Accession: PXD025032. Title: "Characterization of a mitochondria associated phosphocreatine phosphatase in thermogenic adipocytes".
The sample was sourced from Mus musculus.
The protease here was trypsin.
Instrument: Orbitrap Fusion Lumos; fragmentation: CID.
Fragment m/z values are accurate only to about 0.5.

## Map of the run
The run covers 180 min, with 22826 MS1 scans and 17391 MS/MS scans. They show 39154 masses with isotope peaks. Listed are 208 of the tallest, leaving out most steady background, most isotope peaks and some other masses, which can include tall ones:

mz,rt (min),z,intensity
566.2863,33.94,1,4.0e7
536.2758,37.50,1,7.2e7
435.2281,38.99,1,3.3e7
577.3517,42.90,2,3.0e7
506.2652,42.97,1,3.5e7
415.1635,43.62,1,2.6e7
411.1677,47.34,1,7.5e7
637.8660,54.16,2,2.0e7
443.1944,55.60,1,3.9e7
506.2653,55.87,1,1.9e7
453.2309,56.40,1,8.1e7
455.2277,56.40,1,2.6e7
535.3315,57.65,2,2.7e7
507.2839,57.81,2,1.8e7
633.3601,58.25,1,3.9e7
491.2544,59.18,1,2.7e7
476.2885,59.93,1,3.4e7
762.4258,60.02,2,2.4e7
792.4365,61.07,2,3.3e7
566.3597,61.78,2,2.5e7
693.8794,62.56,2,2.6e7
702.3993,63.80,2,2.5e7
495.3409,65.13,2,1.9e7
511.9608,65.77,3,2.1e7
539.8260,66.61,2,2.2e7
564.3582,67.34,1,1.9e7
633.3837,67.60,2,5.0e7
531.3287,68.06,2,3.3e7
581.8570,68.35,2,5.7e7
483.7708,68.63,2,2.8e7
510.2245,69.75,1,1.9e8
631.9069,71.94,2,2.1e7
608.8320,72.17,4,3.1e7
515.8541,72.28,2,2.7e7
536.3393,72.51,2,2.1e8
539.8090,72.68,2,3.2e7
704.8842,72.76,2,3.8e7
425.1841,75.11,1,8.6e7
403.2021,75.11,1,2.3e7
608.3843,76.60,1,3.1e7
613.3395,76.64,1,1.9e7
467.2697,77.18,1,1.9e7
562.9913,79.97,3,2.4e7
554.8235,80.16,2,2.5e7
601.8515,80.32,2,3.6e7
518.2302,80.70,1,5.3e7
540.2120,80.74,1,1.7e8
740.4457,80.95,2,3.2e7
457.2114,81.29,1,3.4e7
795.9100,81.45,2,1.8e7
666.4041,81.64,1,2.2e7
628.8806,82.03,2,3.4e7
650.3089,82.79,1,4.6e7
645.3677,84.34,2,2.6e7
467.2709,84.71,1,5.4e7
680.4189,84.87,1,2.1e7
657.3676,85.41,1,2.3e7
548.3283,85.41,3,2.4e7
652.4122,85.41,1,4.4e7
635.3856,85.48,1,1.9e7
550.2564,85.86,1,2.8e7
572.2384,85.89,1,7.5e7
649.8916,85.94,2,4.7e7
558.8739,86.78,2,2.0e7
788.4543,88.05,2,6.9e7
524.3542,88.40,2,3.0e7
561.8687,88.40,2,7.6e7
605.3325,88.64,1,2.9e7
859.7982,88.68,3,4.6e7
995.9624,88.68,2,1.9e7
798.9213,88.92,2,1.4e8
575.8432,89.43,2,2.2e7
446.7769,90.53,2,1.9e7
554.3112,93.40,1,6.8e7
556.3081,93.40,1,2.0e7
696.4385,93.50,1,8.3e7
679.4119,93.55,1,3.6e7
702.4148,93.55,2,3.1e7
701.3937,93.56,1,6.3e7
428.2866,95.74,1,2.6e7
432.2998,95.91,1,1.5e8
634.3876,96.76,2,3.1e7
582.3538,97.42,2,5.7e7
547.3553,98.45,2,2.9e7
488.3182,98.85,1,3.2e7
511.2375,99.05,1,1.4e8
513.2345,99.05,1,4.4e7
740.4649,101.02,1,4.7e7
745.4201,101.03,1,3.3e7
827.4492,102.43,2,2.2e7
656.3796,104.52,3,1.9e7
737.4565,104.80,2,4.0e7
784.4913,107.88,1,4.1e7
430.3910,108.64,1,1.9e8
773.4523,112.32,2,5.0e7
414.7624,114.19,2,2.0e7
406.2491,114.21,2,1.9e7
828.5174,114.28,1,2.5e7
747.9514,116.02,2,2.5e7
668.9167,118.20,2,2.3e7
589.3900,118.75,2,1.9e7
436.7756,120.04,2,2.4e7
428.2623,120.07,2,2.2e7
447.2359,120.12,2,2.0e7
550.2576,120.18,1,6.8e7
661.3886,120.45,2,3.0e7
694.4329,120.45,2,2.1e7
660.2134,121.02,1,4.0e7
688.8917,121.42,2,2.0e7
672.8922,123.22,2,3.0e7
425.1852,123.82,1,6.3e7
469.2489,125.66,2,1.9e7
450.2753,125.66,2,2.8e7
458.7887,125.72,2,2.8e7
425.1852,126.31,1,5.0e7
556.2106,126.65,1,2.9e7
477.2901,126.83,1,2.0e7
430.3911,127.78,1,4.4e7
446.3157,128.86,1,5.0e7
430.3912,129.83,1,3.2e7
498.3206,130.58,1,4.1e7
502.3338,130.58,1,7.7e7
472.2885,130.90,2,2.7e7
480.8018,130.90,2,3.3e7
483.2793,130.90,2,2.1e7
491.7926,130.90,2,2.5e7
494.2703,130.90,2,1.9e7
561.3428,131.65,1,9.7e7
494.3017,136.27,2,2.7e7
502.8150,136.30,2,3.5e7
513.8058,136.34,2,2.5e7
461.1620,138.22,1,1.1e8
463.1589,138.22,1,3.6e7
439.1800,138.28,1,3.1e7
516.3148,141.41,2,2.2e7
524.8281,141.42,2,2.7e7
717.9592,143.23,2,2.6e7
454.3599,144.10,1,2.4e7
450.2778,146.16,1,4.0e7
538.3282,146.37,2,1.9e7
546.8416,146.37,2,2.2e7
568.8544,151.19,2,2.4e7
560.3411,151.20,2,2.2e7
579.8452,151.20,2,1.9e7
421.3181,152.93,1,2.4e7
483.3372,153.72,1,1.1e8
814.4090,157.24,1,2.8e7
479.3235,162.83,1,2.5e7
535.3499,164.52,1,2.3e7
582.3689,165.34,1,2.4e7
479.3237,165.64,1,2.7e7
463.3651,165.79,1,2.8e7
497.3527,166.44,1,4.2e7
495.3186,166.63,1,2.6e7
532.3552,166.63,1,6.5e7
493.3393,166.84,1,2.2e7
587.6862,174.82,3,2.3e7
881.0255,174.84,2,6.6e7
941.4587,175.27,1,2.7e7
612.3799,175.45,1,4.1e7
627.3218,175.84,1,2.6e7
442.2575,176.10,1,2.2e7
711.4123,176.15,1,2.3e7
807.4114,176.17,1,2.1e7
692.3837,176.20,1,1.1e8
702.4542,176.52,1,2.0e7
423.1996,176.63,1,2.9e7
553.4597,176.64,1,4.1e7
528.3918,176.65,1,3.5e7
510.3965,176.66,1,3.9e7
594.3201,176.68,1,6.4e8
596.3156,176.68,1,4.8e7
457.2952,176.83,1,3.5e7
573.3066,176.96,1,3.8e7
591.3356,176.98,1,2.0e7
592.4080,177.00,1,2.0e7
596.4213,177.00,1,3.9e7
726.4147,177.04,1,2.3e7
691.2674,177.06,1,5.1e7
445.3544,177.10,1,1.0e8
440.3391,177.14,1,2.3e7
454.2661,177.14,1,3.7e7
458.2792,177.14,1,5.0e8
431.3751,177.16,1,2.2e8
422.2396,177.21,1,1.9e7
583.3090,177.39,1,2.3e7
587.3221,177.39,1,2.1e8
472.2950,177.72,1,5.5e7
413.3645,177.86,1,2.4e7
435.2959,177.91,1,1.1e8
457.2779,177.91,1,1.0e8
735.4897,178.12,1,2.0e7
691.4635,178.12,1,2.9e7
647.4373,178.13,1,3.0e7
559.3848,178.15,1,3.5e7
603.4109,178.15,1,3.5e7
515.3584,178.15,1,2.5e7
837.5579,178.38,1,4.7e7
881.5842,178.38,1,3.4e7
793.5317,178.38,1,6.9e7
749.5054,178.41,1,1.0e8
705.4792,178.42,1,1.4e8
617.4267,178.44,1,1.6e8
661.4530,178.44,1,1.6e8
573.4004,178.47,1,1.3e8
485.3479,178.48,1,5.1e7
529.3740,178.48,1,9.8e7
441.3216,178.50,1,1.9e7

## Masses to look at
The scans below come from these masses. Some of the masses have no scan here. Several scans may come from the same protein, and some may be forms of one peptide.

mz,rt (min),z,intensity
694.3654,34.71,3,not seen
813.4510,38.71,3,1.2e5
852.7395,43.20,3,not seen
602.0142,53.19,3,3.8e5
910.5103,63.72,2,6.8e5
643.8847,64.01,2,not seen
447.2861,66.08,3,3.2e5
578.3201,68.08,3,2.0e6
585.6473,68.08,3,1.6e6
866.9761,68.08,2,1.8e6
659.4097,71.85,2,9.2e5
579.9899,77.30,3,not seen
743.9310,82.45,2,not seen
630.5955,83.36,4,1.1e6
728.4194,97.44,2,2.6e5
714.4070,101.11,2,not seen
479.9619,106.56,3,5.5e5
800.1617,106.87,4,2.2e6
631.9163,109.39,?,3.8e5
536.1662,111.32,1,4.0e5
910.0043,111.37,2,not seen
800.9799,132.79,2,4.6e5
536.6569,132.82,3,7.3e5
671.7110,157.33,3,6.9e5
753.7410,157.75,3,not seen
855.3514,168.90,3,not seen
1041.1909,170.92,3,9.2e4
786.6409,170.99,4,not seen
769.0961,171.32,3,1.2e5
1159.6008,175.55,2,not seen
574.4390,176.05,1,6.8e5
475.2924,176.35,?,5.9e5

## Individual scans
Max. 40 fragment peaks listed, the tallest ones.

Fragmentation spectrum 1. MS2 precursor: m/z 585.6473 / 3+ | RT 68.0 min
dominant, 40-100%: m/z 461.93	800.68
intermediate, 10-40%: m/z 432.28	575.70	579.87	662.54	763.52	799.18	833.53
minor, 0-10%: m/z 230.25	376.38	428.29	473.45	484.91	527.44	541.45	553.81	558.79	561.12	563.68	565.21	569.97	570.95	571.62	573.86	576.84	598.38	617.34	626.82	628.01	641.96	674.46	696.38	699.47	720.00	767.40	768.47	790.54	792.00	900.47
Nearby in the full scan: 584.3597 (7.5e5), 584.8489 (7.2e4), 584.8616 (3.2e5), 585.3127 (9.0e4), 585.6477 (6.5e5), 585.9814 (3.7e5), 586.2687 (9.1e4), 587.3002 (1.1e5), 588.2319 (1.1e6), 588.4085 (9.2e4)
Ion assignments: 376.38 (y1 +K[+229.1629]); 473.45 (y2 +P); 674.46 (y5 +GGS); 900.47 (y7 +LI); 662.54 (y11^2); 720.00 (y12^2 +D); 432.28 (b2 +[+229.1629]-SD); 428.29 (b6^2); 484.91 (b7^2 +L); 541.45 (b8^2 +I); 598.38 (b10^2 +GG); 641.96 (b11^2 +S); 579.87 (precursor-H2O^3)
Leading candidate: [+229.1629]-SDANTDLIGGSPK[+229.1629] and a sodium ion in place of a proton (+21.982 Da), position not fixed by the fragments
Assignment confidence: 0.90
Protein: Monocarboxylate transporter 1 (Slc16a1, P53986)

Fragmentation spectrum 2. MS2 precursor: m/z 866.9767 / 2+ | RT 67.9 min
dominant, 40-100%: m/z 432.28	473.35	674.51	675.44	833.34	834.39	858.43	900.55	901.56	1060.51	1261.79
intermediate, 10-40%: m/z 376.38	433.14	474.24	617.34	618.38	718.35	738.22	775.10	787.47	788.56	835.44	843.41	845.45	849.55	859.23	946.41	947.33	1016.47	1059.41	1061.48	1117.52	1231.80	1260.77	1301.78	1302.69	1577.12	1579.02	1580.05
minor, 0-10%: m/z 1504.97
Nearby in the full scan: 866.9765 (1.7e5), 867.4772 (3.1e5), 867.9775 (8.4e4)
Against scan 1, the neutral mass is about 21.98 Da lighter. Recurring here: that scan's b2, y1, y2, y5 and y7.
Ion assignments: 376.38 (y1 +K[+229.1629]); 473.35 (y2 +P); 674.51 (y5 +GGS); 787.47 (y6 +I); 900.55 (y7 +L); 1301.78 (y11); 432.28 (b2 +[+229.1629]-SD); 718.35 (b5 +ANT); 833.34 (b6 +D); 946.41 (b7 +L); 1059.41 (b8 +I); 617.34 (b4 or y4); 858.43 (precursor-H2O^2); 433.14 (b2 M+1); 834.39 (b6 M+1)
Leading candidate: [+229.1629]-SDANTDLIGGSPK[+229.1629]
Assignment confidence: 0.99
Protein: Monocarboxylate transporter 1 (Slc16a1, P53986)

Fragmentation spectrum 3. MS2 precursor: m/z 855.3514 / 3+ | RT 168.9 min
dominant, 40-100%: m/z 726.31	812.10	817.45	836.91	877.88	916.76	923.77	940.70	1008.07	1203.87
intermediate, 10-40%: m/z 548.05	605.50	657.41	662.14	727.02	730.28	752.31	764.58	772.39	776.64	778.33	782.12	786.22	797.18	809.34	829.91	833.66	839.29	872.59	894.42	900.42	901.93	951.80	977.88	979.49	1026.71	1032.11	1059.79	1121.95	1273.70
Ion assignments: -
Leading candidate: no reliable match

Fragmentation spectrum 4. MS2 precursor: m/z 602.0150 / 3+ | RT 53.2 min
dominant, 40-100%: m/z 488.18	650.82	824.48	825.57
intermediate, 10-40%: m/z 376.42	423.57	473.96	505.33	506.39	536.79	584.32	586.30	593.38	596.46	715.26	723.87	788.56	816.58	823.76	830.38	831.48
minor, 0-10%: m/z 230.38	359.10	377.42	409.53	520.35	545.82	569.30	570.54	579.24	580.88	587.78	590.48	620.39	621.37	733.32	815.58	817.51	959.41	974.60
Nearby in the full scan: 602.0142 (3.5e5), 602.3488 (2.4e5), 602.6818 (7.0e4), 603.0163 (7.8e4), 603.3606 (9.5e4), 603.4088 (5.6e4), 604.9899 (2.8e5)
Ion assignments: 376.42 (y1 +K[+229.1629]); 505.33 (y2 +E); 620.39 (y3 +N[+0.9840]); 733.32 (y4 +L); 830.38 (y5 +P); 959.41 (y6 +E); 723.87 (y8^2 +K[+229.1629]E); 423.57 (b3^2 +[+229.1629]-EK[+229.1629]E); 974.60 (b4 +E); 488.18 (b4^2); 536.79 (b5^2 +P); 650.82 (b7^2 +LN[+0.9840]); 584.32 (b6-NH3^2 or b6-H2O^2); 715.26 (b8^2 or y8-NH3^2); 596.46 (precursor-H2O^3); 506.39 (y2 M+1); 621.37 (y3 M+1)
Leading candidate: [+229.1629]-EK[+229.1629]EEPLN[+0.9840]EK[+229.1629]
Assignment confidence: 0.98
Protein: Mitochondrial inner membrane m-AAA protease component AFG3L2 (Afg3l2, Q8JZQ2)

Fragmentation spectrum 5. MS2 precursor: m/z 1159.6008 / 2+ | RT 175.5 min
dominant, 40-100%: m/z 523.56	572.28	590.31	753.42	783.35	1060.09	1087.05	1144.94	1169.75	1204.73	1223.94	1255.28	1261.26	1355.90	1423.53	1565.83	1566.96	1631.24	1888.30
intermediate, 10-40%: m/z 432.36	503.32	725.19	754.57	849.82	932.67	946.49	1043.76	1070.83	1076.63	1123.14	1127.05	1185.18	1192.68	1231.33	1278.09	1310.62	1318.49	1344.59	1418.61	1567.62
Ion assignments: 523.56 (y2 +FK[+229.1629]); 1565.83 (y10); 783.35 (y10^2); 432.36 (b2 +[+229.1629]-SD); 503.32 (b3 +A); 590.31 (b4 +S); 753.42 (b5 +Y); 572.28 (b4-H2O); 754.57 (b5 M+1)
Leading candidate: [+229.1629]-SDASYPPITDWFWFK[+229.1629]
Assignment confidence: 0.50
Lower-ranked matches: another sequence or form, 0.50
Protein: Basigin (Bsg, P18572), if the peptide is right

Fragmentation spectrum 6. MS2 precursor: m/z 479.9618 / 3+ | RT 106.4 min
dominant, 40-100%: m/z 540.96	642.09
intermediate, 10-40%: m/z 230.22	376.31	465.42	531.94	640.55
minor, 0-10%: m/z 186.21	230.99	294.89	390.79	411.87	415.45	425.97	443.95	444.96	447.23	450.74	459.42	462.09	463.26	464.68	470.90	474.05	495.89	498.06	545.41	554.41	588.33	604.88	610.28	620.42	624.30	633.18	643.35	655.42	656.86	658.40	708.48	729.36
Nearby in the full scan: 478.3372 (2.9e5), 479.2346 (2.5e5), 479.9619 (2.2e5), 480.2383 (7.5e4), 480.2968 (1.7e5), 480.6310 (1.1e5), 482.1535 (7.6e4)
Ion assignments: 376.31 (y1 +K[+229.1629]); 447.23 (y6^2); 554.41 (y8^2 +IT); 531.94 (b8^2); 640.55 (b4-H2O); 474.05 (precursor-H2O^3)
Leading candidate: [+229.1629]-TITIAVPDK[+229.1629], carrying a sodium ion in place of a proton (+21.982 Da) at an undetermined site
Assignment confidence: 0.40
Lower-ranked matches: another sequence or form, 0.60
Protein: Lysosome-associated membrane glycoprotein 2 (Lamp2, P17047), if the peptide is right

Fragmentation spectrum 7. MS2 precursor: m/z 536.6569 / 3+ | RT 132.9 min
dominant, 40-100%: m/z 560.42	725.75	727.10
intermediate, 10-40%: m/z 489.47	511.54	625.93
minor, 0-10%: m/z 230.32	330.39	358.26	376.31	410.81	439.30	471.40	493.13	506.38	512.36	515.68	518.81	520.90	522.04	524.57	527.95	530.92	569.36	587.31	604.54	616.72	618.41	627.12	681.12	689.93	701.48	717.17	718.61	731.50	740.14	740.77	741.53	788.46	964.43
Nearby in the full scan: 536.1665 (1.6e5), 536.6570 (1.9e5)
Ion assignments: -
Leading candidate: unidentified

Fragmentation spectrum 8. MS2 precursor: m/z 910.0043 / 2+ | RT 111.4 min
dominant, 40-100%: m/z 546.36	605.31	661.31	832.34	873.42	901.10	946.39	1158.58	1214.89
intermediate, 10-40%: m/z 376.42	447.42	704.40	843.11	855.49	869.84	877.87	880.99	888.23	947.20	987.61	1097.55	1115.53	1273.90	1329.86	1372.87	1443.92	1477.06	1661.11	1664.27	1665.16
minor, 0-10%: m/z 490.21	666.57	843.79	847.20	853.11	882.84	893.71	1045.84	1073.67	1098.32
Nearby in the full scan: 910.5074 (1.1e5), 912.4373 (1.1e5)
Ion assignments: 376.42 (y1 +K[+229.1629]); 447.42 (y2 +A); 546.36 (y3 +V); 661.31 (y4 +D); 873.42 (y6 +PD); 987.61 (y7 +N); 1115.53 (y8 +Q); 1214.89 (y9 +V); 1329.86 (y10 +D); 490.21 (b2 +[+229.1629]-IF); 605.31 (b3 +D); 704.40 (b4 +V); 832.34 (b5 +Q); 946.39 (b6 +N); 1158.58 (b8 +PD); 1273.90 (b9 +D); 1372.87 (b10 +V); 1443.92 (b11 +A); 855.49 (y6-H2O); 1097.55 (y8-H2O); 901.10 (precursor-H2O^2); 947.20 (b6 M+1)
Leading candidate: [+229.1629]-IFDVQNPDDVAK[+229.1629]
Assignment confidence: 0.99
Protein: Platelet glycoprotein 4 (Cd36, Q08857)

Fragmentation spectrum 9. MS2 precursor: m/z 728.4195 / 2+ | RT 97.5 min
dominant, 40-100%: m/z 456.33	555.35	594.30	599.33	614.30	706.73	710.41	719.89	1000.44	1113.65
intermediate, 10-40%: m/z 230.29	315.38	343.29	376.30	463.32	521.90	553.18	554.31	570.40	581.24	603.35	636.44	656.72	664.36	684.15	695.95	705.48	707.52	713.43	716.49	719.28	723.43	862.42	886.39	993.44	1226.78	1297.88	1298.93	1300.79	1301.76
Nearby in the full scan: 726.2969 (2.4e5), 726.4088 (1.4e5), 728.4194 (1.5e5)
Ion assignments: 376.30 (y1 +K[+229.1629]); 463.32 (y2 +S); 594.30 (y3 +M); 723.43 (y4 +E); 886.39 (y5 +Y); 1000.44 (y6 +N); 1113.65 (y7 +I); 343.29 (b1 +[+229.1629]-L); 456.33 (b2 +I); 570.40 (b3 +N); 862.42 (b5 +YE); 993.44 (b6 +M); 553.18 (b3-NH3); 716.49 (b4-NH3); 315.38 (a1); 719.28 (precursor-H2O^2)
Leading candidate: [+229.1629]-LINYEMSK[+229.1629]
Assignment confidence: 0.99
Protein: Mitochondrial pyruvate carrier 1 (Mpc1, P63030)

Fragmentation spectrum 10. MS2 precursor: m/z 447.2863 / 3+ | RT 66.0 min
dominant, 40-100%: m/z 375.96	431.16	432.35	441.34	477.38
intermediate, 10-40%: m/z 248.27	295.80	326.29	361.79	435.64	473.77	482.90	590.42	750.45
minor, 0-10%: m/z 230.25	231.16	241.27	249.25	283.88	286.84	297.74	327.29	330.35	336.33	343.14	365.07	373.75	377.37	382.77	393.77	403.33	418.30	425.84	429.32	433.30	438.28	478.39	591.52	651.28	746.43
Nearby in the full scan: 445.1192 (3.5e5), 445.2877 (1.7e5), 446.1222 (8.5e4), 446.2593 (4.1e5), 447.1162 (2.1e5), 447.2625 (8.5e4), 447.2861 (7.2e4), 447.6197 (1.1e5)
Ion assignments: 477.38 (y2 +TK[+229.1629]); 590.42 (y3 +L); 295.80 (y3^2); 746.43 (y5 +GV); 373.75 (y5^2); 241.27 (b2^2 +[+229.1629]-HN); 297.74 (b3^2 +L); 651.28 (b4 +G); 326.29 (b4^2); 750.45 (b5 +V); 375.96 (b5^2); 432.35 (b6^2 +L); 482.90 (b7^2 +T); 473.77 (b7-H2O^2); 441.34 (precursor-H2O^3); 591.52 (y3 M+1)
Leading candidate: [+229.1629]-HNLGVLTK[+229.1629]
Assignment confidence: 0.98
Protein: H-2 class II histocompatibility antigen, A-B alpha chain (H2-Aa, P14434)

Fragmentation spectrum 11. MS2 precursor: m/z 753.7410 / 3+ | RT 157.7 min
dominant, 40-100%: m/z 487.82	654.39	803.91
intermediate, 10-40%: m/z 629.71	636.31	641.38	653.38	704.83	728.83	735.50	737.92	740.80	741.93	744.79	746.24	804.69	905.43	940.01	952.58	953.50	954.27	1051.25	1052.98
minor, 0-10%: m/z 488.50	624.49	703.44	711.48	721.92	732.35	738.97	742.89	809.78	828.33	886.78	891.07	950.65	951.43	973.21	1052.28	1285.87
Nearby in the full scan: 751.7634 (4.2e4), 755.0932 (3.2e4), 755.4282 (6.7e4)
Ion assignments: -
Leading candidate: not identified

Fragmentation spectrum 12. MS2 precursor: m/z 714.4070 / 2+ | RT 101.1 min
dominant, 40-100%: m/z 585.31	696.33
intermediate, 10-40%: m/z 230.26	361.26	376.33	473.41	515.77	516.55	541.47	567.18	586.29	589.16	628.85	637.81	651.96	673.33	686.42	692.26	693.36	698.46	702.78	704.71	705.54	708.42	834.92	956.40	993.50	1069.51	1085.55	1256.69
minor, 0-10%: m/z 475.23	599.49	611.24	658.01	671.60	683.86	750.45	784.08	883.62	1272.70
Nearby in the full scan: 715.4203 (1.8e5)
Ion assignments: 956.40 (y9); 1085.55 (y10 +E); 673.33 (b4); 883.62 (b6 +PL); 1069.51 (b8 +GE); 705.54 (precursor-H2O^2)
Leading candidate: [+229.1629]-LENSPLGEALR
Assignment confidence: 0.90
Protein: OCIA domain-containing protein 1 (Ociad1, Q9CRD0)

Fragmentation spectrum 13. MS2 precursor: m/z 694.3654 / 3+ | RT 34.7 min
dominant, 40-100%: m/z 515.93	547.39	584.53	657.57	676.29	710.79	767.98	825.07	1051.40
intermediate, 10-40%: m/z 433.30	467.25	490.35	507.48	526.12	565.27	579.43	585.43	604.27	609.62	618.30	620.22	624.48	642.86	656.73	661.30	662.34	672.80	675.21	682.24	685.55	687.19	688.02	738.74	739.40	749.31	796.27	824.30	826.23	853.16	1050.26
Ion assignments: 433.30 (y2 +GK[+229.1629]); 490.35 (y3 +G); 547.39 (y4 +G); 604.27 (y5 +G); 661.30 (y6 +G); 467.25 (y10^2); 515.93 (y11^2 +P); 656.73 (y14^2 +GPQ); 749.31 (y16^2 +PS); 682.24 (b4); 1051.40 (b8); 618.30 (b10^2 +PS); 675.21 (b12^2 +GG); 710.79 (b13^2 +A); 739.40 (b14^2 +G); 767.98 (b15^2 +G); 796.27 (b16^2 +G); 825.07 (b17^2 +G)
Leading candidate: [+229.1629]-EPQ[+0.9840]PSGPQPSGGAGGGGGK[+229.1629]
Assignment confidence: 0.80
Lower-ranked matches: another sequence or form, 0.20
Protein: Mitochondrial inner membrane m-AAA protease component AFG3L2 (Afg3l2, Q8JZQ2), if the peptide is right

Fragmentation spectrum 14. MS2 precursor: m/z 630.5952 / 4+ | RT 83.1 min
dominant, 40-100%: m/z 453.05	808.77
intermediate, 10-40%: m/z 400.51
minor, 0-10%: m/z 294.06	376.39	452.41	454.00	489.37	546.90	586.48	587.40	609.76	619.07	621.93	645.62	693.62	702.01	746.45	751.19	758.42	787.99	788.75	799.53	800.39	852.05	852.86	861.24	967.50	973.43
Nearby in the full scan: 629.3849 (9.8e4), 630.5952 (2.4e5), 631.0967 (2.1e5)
Ion assignments: -
Leading candidate: unidentified

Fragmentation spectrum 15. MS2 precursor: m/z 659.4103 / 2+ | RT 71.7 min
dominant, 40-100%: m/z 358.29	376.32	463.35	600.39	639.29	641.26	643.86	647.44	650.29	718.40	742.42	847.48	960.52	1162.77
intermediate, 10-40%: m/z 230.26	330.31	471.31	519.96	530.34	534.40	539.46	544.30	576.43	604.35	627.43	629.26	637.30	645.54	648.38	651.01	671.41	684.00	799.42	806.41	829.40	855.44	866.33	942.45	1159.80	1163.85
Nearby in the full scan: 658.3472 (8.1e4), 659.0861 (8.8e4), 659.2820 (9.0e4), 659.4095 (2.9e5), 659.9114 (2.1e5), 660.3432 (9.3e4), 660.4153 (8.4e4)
Ion assignments: 376.32 (y1 +K[+229.1629]); 463.35 (y2 +S); 534.40 (y3 +A); 647.44 (y4 +L); 718.40 (y5 +A); 847.48 (y6 +E); 471.31 (b2 +[+229.1629]-LQ); 600.39 (b3 +E); 671.41 (b4 +A); 855.44 (b6 +LA); 942.45 (b7 +S); 358.29 (y1-H2O); 650.29 (precursor-H2O^2); 648.38 (y4 M+1)
Leading candidate: [+229.1629]-LQEALASK[+229.1629]
Assignment confidence: 0.90
Lower-ranked matches: [+229.1629]-QLEALASK[+229.1629], 0.05
The order of two neighbouring residues is in doubt.
Protein: Golgin subfamily A member 3 (Golga3, P55937)

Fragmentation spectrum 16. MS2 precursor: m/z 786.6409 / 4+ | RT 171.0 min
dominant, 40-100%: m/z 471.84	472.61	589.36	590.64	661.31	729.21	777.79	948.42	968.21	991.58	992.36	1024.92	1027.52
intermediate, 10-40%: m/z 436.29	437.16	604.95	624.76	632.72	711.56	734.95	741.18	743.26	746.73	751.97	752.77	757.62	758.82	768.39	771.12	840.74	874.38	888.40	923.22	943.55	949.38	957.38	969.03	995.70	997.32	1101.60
Ion assignments: -
Leading candidate: unidentified

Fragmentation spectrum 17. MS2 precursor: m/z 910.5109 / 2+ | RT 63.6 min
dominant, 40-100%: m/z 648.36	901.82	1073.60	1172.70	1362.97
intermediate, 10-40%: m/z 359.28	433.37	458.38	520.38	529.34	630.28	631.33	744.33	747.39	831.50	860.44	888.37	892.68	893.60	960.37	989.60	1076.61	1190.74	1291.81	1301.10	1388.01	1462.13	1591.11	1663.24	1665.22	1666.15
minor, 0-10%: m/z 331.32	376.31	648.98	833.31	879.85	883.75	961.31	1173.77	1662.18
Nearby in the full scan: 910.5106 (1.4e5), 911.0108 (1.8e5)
Ion assignments: 376.31 (y1 +K[+229.1629]); 433.37 (y2 +G); 520.38 (y3 +S); 648.36 (y4 +Q); 747.39 (y5 +V); 860.44 (y6 +L); 989.60 (y7 +E); 1076.61 (y8 +S); 1190.74 (y9 +N); 1291.81 (y10 +T); 1362.97 (y11 +A); 1462.13 (y12 +V); 359.28 (b1 +[+229.1629]-E); 458.38 (b2 +V); 529.34 (b3 +A); 630.28 (b4 +T); 744.33 (b5 +N); 831.50 (b6 +S); 960.37 (b7 +E); 1073.60 (b8 +L); 1172.70 (b9 +V); 1388.01 (b11 +QS); 331.32 (a1); 901.82 (precursor-H2O^2); 961.31 (b7 M+1); 1173.77 (b9 M+1)
Leading candidate: [+229.1629]-EVATNSELVQSGK[+229.1629]
Assignment confidence: 0.99
Protein: Keratin, type I cytoskeletal 14 (KRT14, P02533, Homo sapiens) (or a close relative), a common contaminant

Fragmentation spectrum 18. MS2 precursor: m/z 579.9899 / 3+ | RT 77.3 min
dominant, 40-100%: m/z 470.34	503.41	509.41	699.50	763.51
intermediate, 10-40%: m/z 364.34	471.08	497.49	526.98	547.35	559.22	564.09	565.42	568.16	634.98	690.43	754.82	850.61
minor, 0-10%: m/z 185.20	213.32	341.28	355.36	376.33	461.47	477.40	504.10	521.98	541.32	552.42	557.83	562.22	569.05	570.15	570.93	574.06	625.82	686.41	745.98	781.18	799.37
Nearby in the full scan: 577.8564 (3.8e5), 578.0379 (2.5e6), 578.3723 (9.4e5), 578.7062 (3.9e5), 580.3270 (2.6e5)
Ion assignments: 376.33 (y1 +K[+229.1629]); 477.40 (y2 +T); 364.34 (y4^2 +LH); 526.98 (y7^2 +LPD); 634.98 (y9^2 +DT); 699.50 (y10^2 +E); 763.51 (y11^2 +Q); 509.41 (y11^3); 547.35 (y12^3 +L); 213.32 (b2 +VL); 341.28 (b3 +Q); 686.41 (b6 +EDT); 799.37 (b7 +L); 690.43 (y10-H2O^2); 497.49 (b9-H2O^2); 185.20 (a2); 470.34 (b4 or y6^2); 574.06 (precursor-H2O^3)
Leading candidate: VLQEDTLPDLHTK[+229.1629]
Assignment confidence: 0.99
Protein: Basigin (Bsg, P18572)

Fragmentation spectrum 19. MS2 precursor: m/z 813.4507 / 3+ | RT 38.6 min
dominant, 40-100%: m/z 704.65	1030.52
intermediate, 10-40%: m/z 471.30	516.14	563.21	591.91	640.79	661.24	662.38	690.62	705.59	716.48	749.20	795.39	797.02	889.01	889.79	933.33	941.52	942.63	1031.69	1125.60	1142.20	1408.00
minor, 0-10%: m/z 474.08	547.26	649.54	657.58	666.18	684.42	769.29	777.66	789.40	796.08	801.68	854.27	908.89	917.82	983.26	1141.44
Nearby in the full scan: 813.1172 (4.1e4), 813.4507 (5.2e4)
Ion assignments: 547.26 (y4); 661.24 (y6 +GG); 789.40 (y8 +GA); 933.33 (y10 +SG); 1030.52 (y11 +P); 516.14 (y11^2); 749.20 (y16^2); 716.48 (b2 +[+229.1629]-K[+229.1629]E); 941.52 (b4 +PQ); 471.30 (b4^2); 1125.60 (b6 +PS); 563.21 (b6^2); 591.91 (b7^2 +G); 704.65 (b9^2 +PQ); 889.01 (b14^2); 795.39 (b3-H2O); 942.63 (b4 M+1)
Leading candidate: [+229.1629]-K[+229.1629]EPQPSGPQPSGGAGGGGGK[+229.1629] as its M+1 isotope
Assignment confidence: 0.80
Lower-ranked matches: [+229.1629]-K[+229.1629]EPQPSGPQ[+0.9840]PSGGAGGGGGK[+229.1629], 0.10
A deamidated peptide is hard to tell from a heavier isotope of the unmodified one.
Protein: Mitochondrial inner membrane m-AAA protease component AFG3L2 (Afg3l2, Q8JZQ2)

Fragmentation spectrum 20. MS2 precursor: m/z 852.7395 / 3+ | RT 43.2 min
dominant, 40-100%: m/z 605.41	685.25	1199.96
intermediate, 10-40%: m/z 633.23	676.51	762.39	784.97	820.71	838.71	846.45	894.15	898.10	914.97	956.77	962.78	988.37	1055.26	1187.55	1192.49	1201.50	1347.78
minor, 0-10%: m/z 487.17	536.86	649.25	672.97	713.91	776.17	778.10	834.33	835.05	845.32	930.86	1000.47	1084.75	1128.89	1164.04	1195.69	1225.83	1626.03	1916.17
Ion assignments: 633.23 (y4); 605.41 (y10^2); 956.77 (y18^2); 1128.89 (y22^2); 487.17 (b3 +[+229.1629]-AGE); 845.32 (b7); 1347.78 (b13); 898.10 (b18^2); 962.78 (b19^2 +E); 1055.26 (b21^2 +GE); 1192.49 (y10-NH3); 762.39 (y5 or y14^2)
Leading candidate: [+229.1629]-AGEASAESTGAADGAAPEEGEAK[+229.1629] and a sodium ion in place of a proton (+21.982 Da), position not fixed by the fragments
Assignment confidence: 0.40
Lower-ranked matches: another sequence or form, 0.60
Protein: Brain acid soluble protein 1 (Basp1, Q91XV3), if the peptide is right

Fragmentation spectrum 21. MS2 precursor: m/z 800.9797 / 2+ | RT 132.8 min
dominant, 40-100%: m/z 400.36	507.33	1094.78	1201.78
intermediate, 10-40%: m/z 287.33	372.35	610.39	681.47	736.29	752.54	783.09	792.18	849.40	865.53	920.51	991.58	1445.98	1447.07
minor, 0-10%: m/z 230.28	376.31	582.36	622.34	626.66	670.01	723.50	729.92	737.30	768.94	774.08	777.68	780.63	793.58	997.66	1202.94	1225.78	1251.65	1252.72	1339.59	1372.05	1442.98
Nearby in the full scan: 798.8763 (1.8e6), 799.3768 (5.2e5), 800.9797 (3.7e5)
Ion assignments: 376.31 (y1 +K[+229.1629]); 507.33 (y2 +M); 622.34 (y3 +D); 736.29 (y4 +N); 849.40 (y5 +I); 920.51 (y6 +A); 991.58 (y7 +A); 1201.78 (y9 +PI); 287.33 (b1 +[+229.1629]-G); 400.36 (b2 +L); 610.39 (b4 +PI); 681.47 (b5 +A); 752.54 (b6 +A); 865.53 (b7 +I); 1094.78 (b9 +ND); 1225.78 (b10 +M); 372.35 (a2); 582.36 (a4); 792.18 (precursor-H2O^2); 737.30 (y4 M+1); 1202.94 (y9 M+1)
Leading candidate: [+229.1629]-GLPIAAINDMK[+229.1629]
Assignment confidence: 0.99
Protein: Mitochondrial pyruvate carrier 1 (Mpc1, P63030)

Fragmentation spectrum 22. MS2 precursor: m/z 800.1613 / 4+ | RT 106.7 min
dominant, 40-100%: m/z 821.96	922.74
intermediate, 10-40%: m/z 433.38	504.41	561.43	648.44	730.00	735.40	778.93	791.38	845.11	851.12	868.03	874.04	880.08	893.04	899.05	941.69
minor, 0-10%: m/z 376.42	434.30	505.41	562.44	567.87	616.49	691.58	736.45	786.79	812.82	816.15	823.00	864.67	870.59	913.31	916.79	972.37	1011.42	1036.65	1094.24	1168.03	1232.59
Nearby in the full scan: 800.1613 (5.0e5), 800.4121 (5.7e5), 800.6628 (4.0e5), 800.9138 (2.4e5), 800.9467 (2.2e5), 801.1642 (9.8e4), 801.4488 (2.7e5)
Ion assignments: -
Leading candidate: unassigned

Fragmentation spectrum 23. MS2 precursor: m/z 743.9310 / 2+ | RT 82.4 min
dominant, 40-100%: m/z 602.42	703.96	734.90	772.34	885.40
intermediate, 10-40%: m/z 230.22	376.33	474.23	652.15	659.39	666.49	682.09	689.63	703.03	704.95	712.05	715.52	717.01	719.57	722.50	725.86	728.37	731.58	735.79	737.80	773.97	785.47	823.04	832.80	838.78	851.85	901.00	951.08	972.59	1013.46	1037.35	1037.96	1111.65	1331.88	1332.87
Ion assignments: 376.33 (y1 +K[+229.1629]); 602.42 (y3 +PE); 715.52 (y4 +L); 1013.46 (y7 +ANL); 474.23 (b2 +[+229.1629]-ED); 659.39 (b4 +AN); 772.34 (b5 +L); 885.40 (b6 +L); 1111.65 (b8 +PE); 734.90 (precursor-H2O^2)
Leading candidate: [+229.1629]-EDANLLPEK[+229.1629]
Assignment confidence: 0.80
Lower-ranked matches: another sequence or form, 0.20
Protein: Transmembrane protein 79 (Tmem79, Q9D709), if the peptide is right

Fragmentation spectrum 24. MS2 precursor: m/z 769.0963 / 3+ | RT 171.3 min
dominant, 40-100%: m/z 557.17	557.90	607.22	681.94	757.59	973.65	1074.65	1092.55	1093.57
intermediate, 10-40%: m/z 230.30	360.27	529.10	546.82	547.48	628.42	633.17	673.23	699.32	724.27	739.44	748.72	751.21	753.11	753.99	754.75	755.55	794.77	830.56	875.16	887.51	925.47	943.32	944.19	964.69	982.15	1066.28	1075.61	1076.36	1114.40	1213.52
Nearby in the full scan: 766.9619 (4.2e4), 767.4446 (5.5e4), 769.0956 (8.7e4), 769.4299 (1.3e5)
Ion assignments: 360.27 (y3 +NAR); 681.94 (y12^2); 739.44 (y13^2 +D); 875.16 (y16^2 +ATV); 982.15 (y18^2 +LT); 557.17 (b3 +[+229.1629]-ILT); 628.42 (b4 +A); 943.32 (b7 +TVD); 973.65 (b16^2); 1066.28 (b18^2 +NA); 529.10 (a3 or b8^2); 925.47 (y17^2 or b7-H2O); 944.19 (b7 M+1)
Leading candidate: [+229.1629]-ILTATVDNANVLLQIDNAR with a sodium ion in place of a proton (+21.982 Da); the site is not settled
Assignment confidence: 0.40
Lower-ranked matches: another sequence or form, 0.60
Protein: Keratin, type I cytoskeletal 14 (KRT14, P02533, Homo sapiens) (or a close relative), a common contaminant, if the peptide is right

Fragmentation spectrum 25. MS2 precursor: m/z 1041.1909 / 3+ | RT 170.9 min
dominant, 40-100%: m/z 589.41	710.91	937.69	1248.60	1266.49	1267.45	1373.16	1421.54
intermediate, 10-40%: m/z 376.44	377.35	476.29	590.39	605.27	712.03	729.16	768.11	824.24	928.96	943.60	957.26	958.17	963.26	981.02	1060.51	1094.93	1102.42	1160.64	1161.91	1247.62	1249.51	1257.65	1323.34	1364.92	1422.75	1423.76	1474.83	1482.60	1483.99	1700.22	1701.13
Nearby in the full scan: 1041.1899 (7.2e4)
Ion assignments: 376.44 (y1 +K[+229.1629]); 937.69 (y14^2); 1267.45 (y21^2); 1373.16 (y23^2 +VL); 377.35 (b1 +[+229.1629]-F); 476.29 (b2 +V); 589.41 (b3 +L); 1160.64 (b9); 1247.62 (b10 +S); 928.96 (y14-H2O^2); 590.39 (b3 M+1)
Leading candidate: [+229.1629]-FVLPANAFASPLQNPDNHCFCTEK[+229.1629]
Assignment confidence: 0.90
Protein: Platelet glycoprotein 4 (Cd36, Q08857)

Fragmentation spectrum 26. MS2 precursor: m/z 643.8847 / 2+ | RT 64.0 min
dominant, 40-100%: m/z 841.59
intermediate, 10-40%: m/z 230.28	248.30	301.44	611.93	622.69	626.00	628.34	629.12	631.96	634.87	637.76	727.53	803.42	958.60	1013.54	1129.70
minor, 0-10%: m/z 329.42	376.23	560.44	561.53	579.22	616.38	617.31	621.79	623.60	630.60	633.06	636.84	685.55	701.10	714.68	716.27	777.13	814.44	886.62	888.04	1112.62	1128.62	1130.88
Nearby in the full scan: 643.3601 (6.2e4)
Ion assignments: 628.34 (y6); 727.53 (y7 +V); 814.44 (y8 +S); 958.60 (y10 +GS); 560.44 (b4); 716.27 (b6 +VG); 803.42 (b7 +S); 1013.54 (b9 +PI); 1112.62 (b10 +V); 634.87 (precursor-H2O^2)
Leading candidate: [+229.1629]-VGSSVGSPIVR
Assignment confidence: 0.99
Protein: Transmembrane protein 79 (Tmem79, Q9D709)

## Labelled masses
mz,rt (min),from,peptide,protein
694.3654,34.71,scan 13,[+229.1629]-EPQ[+0.9840]PSGPQPSGGAGGGGGK[+229.1629] (uncertain),"Afg3l2, if the peptide is right"
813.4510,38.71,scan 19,[+229.1629]-K[+229.1629]EPQPSGPQPSGGAGGGGGK[+229.1629] as its M+1 isotope (uncertain),Afg3l2
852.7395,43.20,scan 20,[+229.1629]-AGEASAESTGAADGAAPEEGEAK[+229.1629] + a sodium ion in place of a proton (+21.982 Da) (site open) (only a guess),"Basp1, if the peptide is right"
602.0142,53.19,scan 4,[+229.1629]-EK[+229.1629]EEPLN[+0.9840]EK[+229.1629],Afg3l2
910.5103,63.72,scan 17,[+229.1629]-EVATNSELVQSGK[+229.1629],"KRT14 of Homo sapiens (or a close relative), a contaminant"
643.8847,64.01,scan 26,[+229.1629]-VGSSVGSPIVR,Tmem79
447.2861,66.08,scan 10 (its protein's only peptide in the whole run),[+229.1629]-HNLGVLTK[+229.1629],H2-Aa (rests on one peptide)
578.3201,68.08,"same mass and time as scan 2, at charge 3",[+229.1629]-SDANTDLIGGSPK[+229.1629],Slc16a1
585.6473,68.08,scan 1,"[+229.1629]-SDANTDLIGGSPK[+229.1629] plus a sodium ion in place of a proton (+21.982 Da), site not determined",Slc16a1
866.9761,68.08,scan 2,[+229.1629]-SDANTDLIGGSPK[+229.1629],Slc16a1
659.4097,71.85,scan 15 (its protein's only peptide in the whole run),[+229.1629]-LQEALASK[+229.1629],Golga3 (rests on one peptide)
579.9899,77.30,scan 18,VLQEDTLPDLHTK[+229.1629],Bsg
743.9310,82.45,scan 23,[+229.1629]-EDANLLPEK[+229.1629] (uncertain),"Tmem79, if the peptide is right"
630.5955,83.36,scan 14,unknown,-
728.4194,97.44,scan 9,[+229.1629]-LINYEMSK[+229.1629],Mpc1
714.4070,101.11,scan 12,[+229.1629]-LENSPLGEALR,Ociad1
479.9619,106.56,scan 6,"[+229.1629]-TITIAVPDK[+229.1629] plus a sodium ion in place of a proton (+21.982 Da), site not determined (only a guess)","Lamp2, if the peptide is right"
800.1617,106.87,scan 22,unknown,-
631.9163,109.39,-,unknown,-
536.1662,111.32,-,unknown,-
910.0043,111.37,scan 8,[+229.1629]-IFDVQNPDDVAK[+229.1629],Cd36
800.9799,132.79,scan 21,[+229.1629]-GLPIAAINDMK[+229.1629],Mpc1
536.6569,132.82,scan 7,unknown,-
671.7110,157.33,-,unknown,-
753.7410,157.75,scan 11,unknown,-
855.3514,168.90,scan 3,unknown,-
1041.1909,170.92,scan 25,[+229.1629]-FVLPANAFASPLQNPDNHCFCTEK[+229.1629],Cd36
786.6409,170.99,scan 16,unknown,-
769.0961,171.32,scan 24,"[+229.1629]-ILTATVDNANVLLQIDNAR plus a sodium ion in place of a proton (+21.982 Da), site not determined (only a guess)","KRT14 of Homo sapiens (or a close relative), a contaminant, if the peptide is right"
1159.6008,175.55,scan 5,[+229.1629]-SDASYPPITDWFWFK[+229.1629] (only a guess),"Bsg, if the peptide is right"
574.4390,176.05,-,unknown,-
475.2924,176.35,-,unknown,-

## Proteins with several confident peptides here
- Scans 4 and 19: 2 peptides of Mitochondrial inner membrane m-AAA protease component AFG3L2 (Afg3l2, Q8JZQ2). These scans cover residues 97-116 and 791-799 of its 802 residues. Scan 13 may belong here too.
- Scans 8 and 25: 2 peptides of Platelet glycoprotein 4 (Cd36, Q08857). These scans cover residues 67-78 and 293-316 of its 472 residues.
- Scans 9 and 21: 2 peptides of Mitochondrial pyruvate carrier 1 (Mpc1, P63030). These scans cover residues 35-45 and 98-105 of its 109 residues.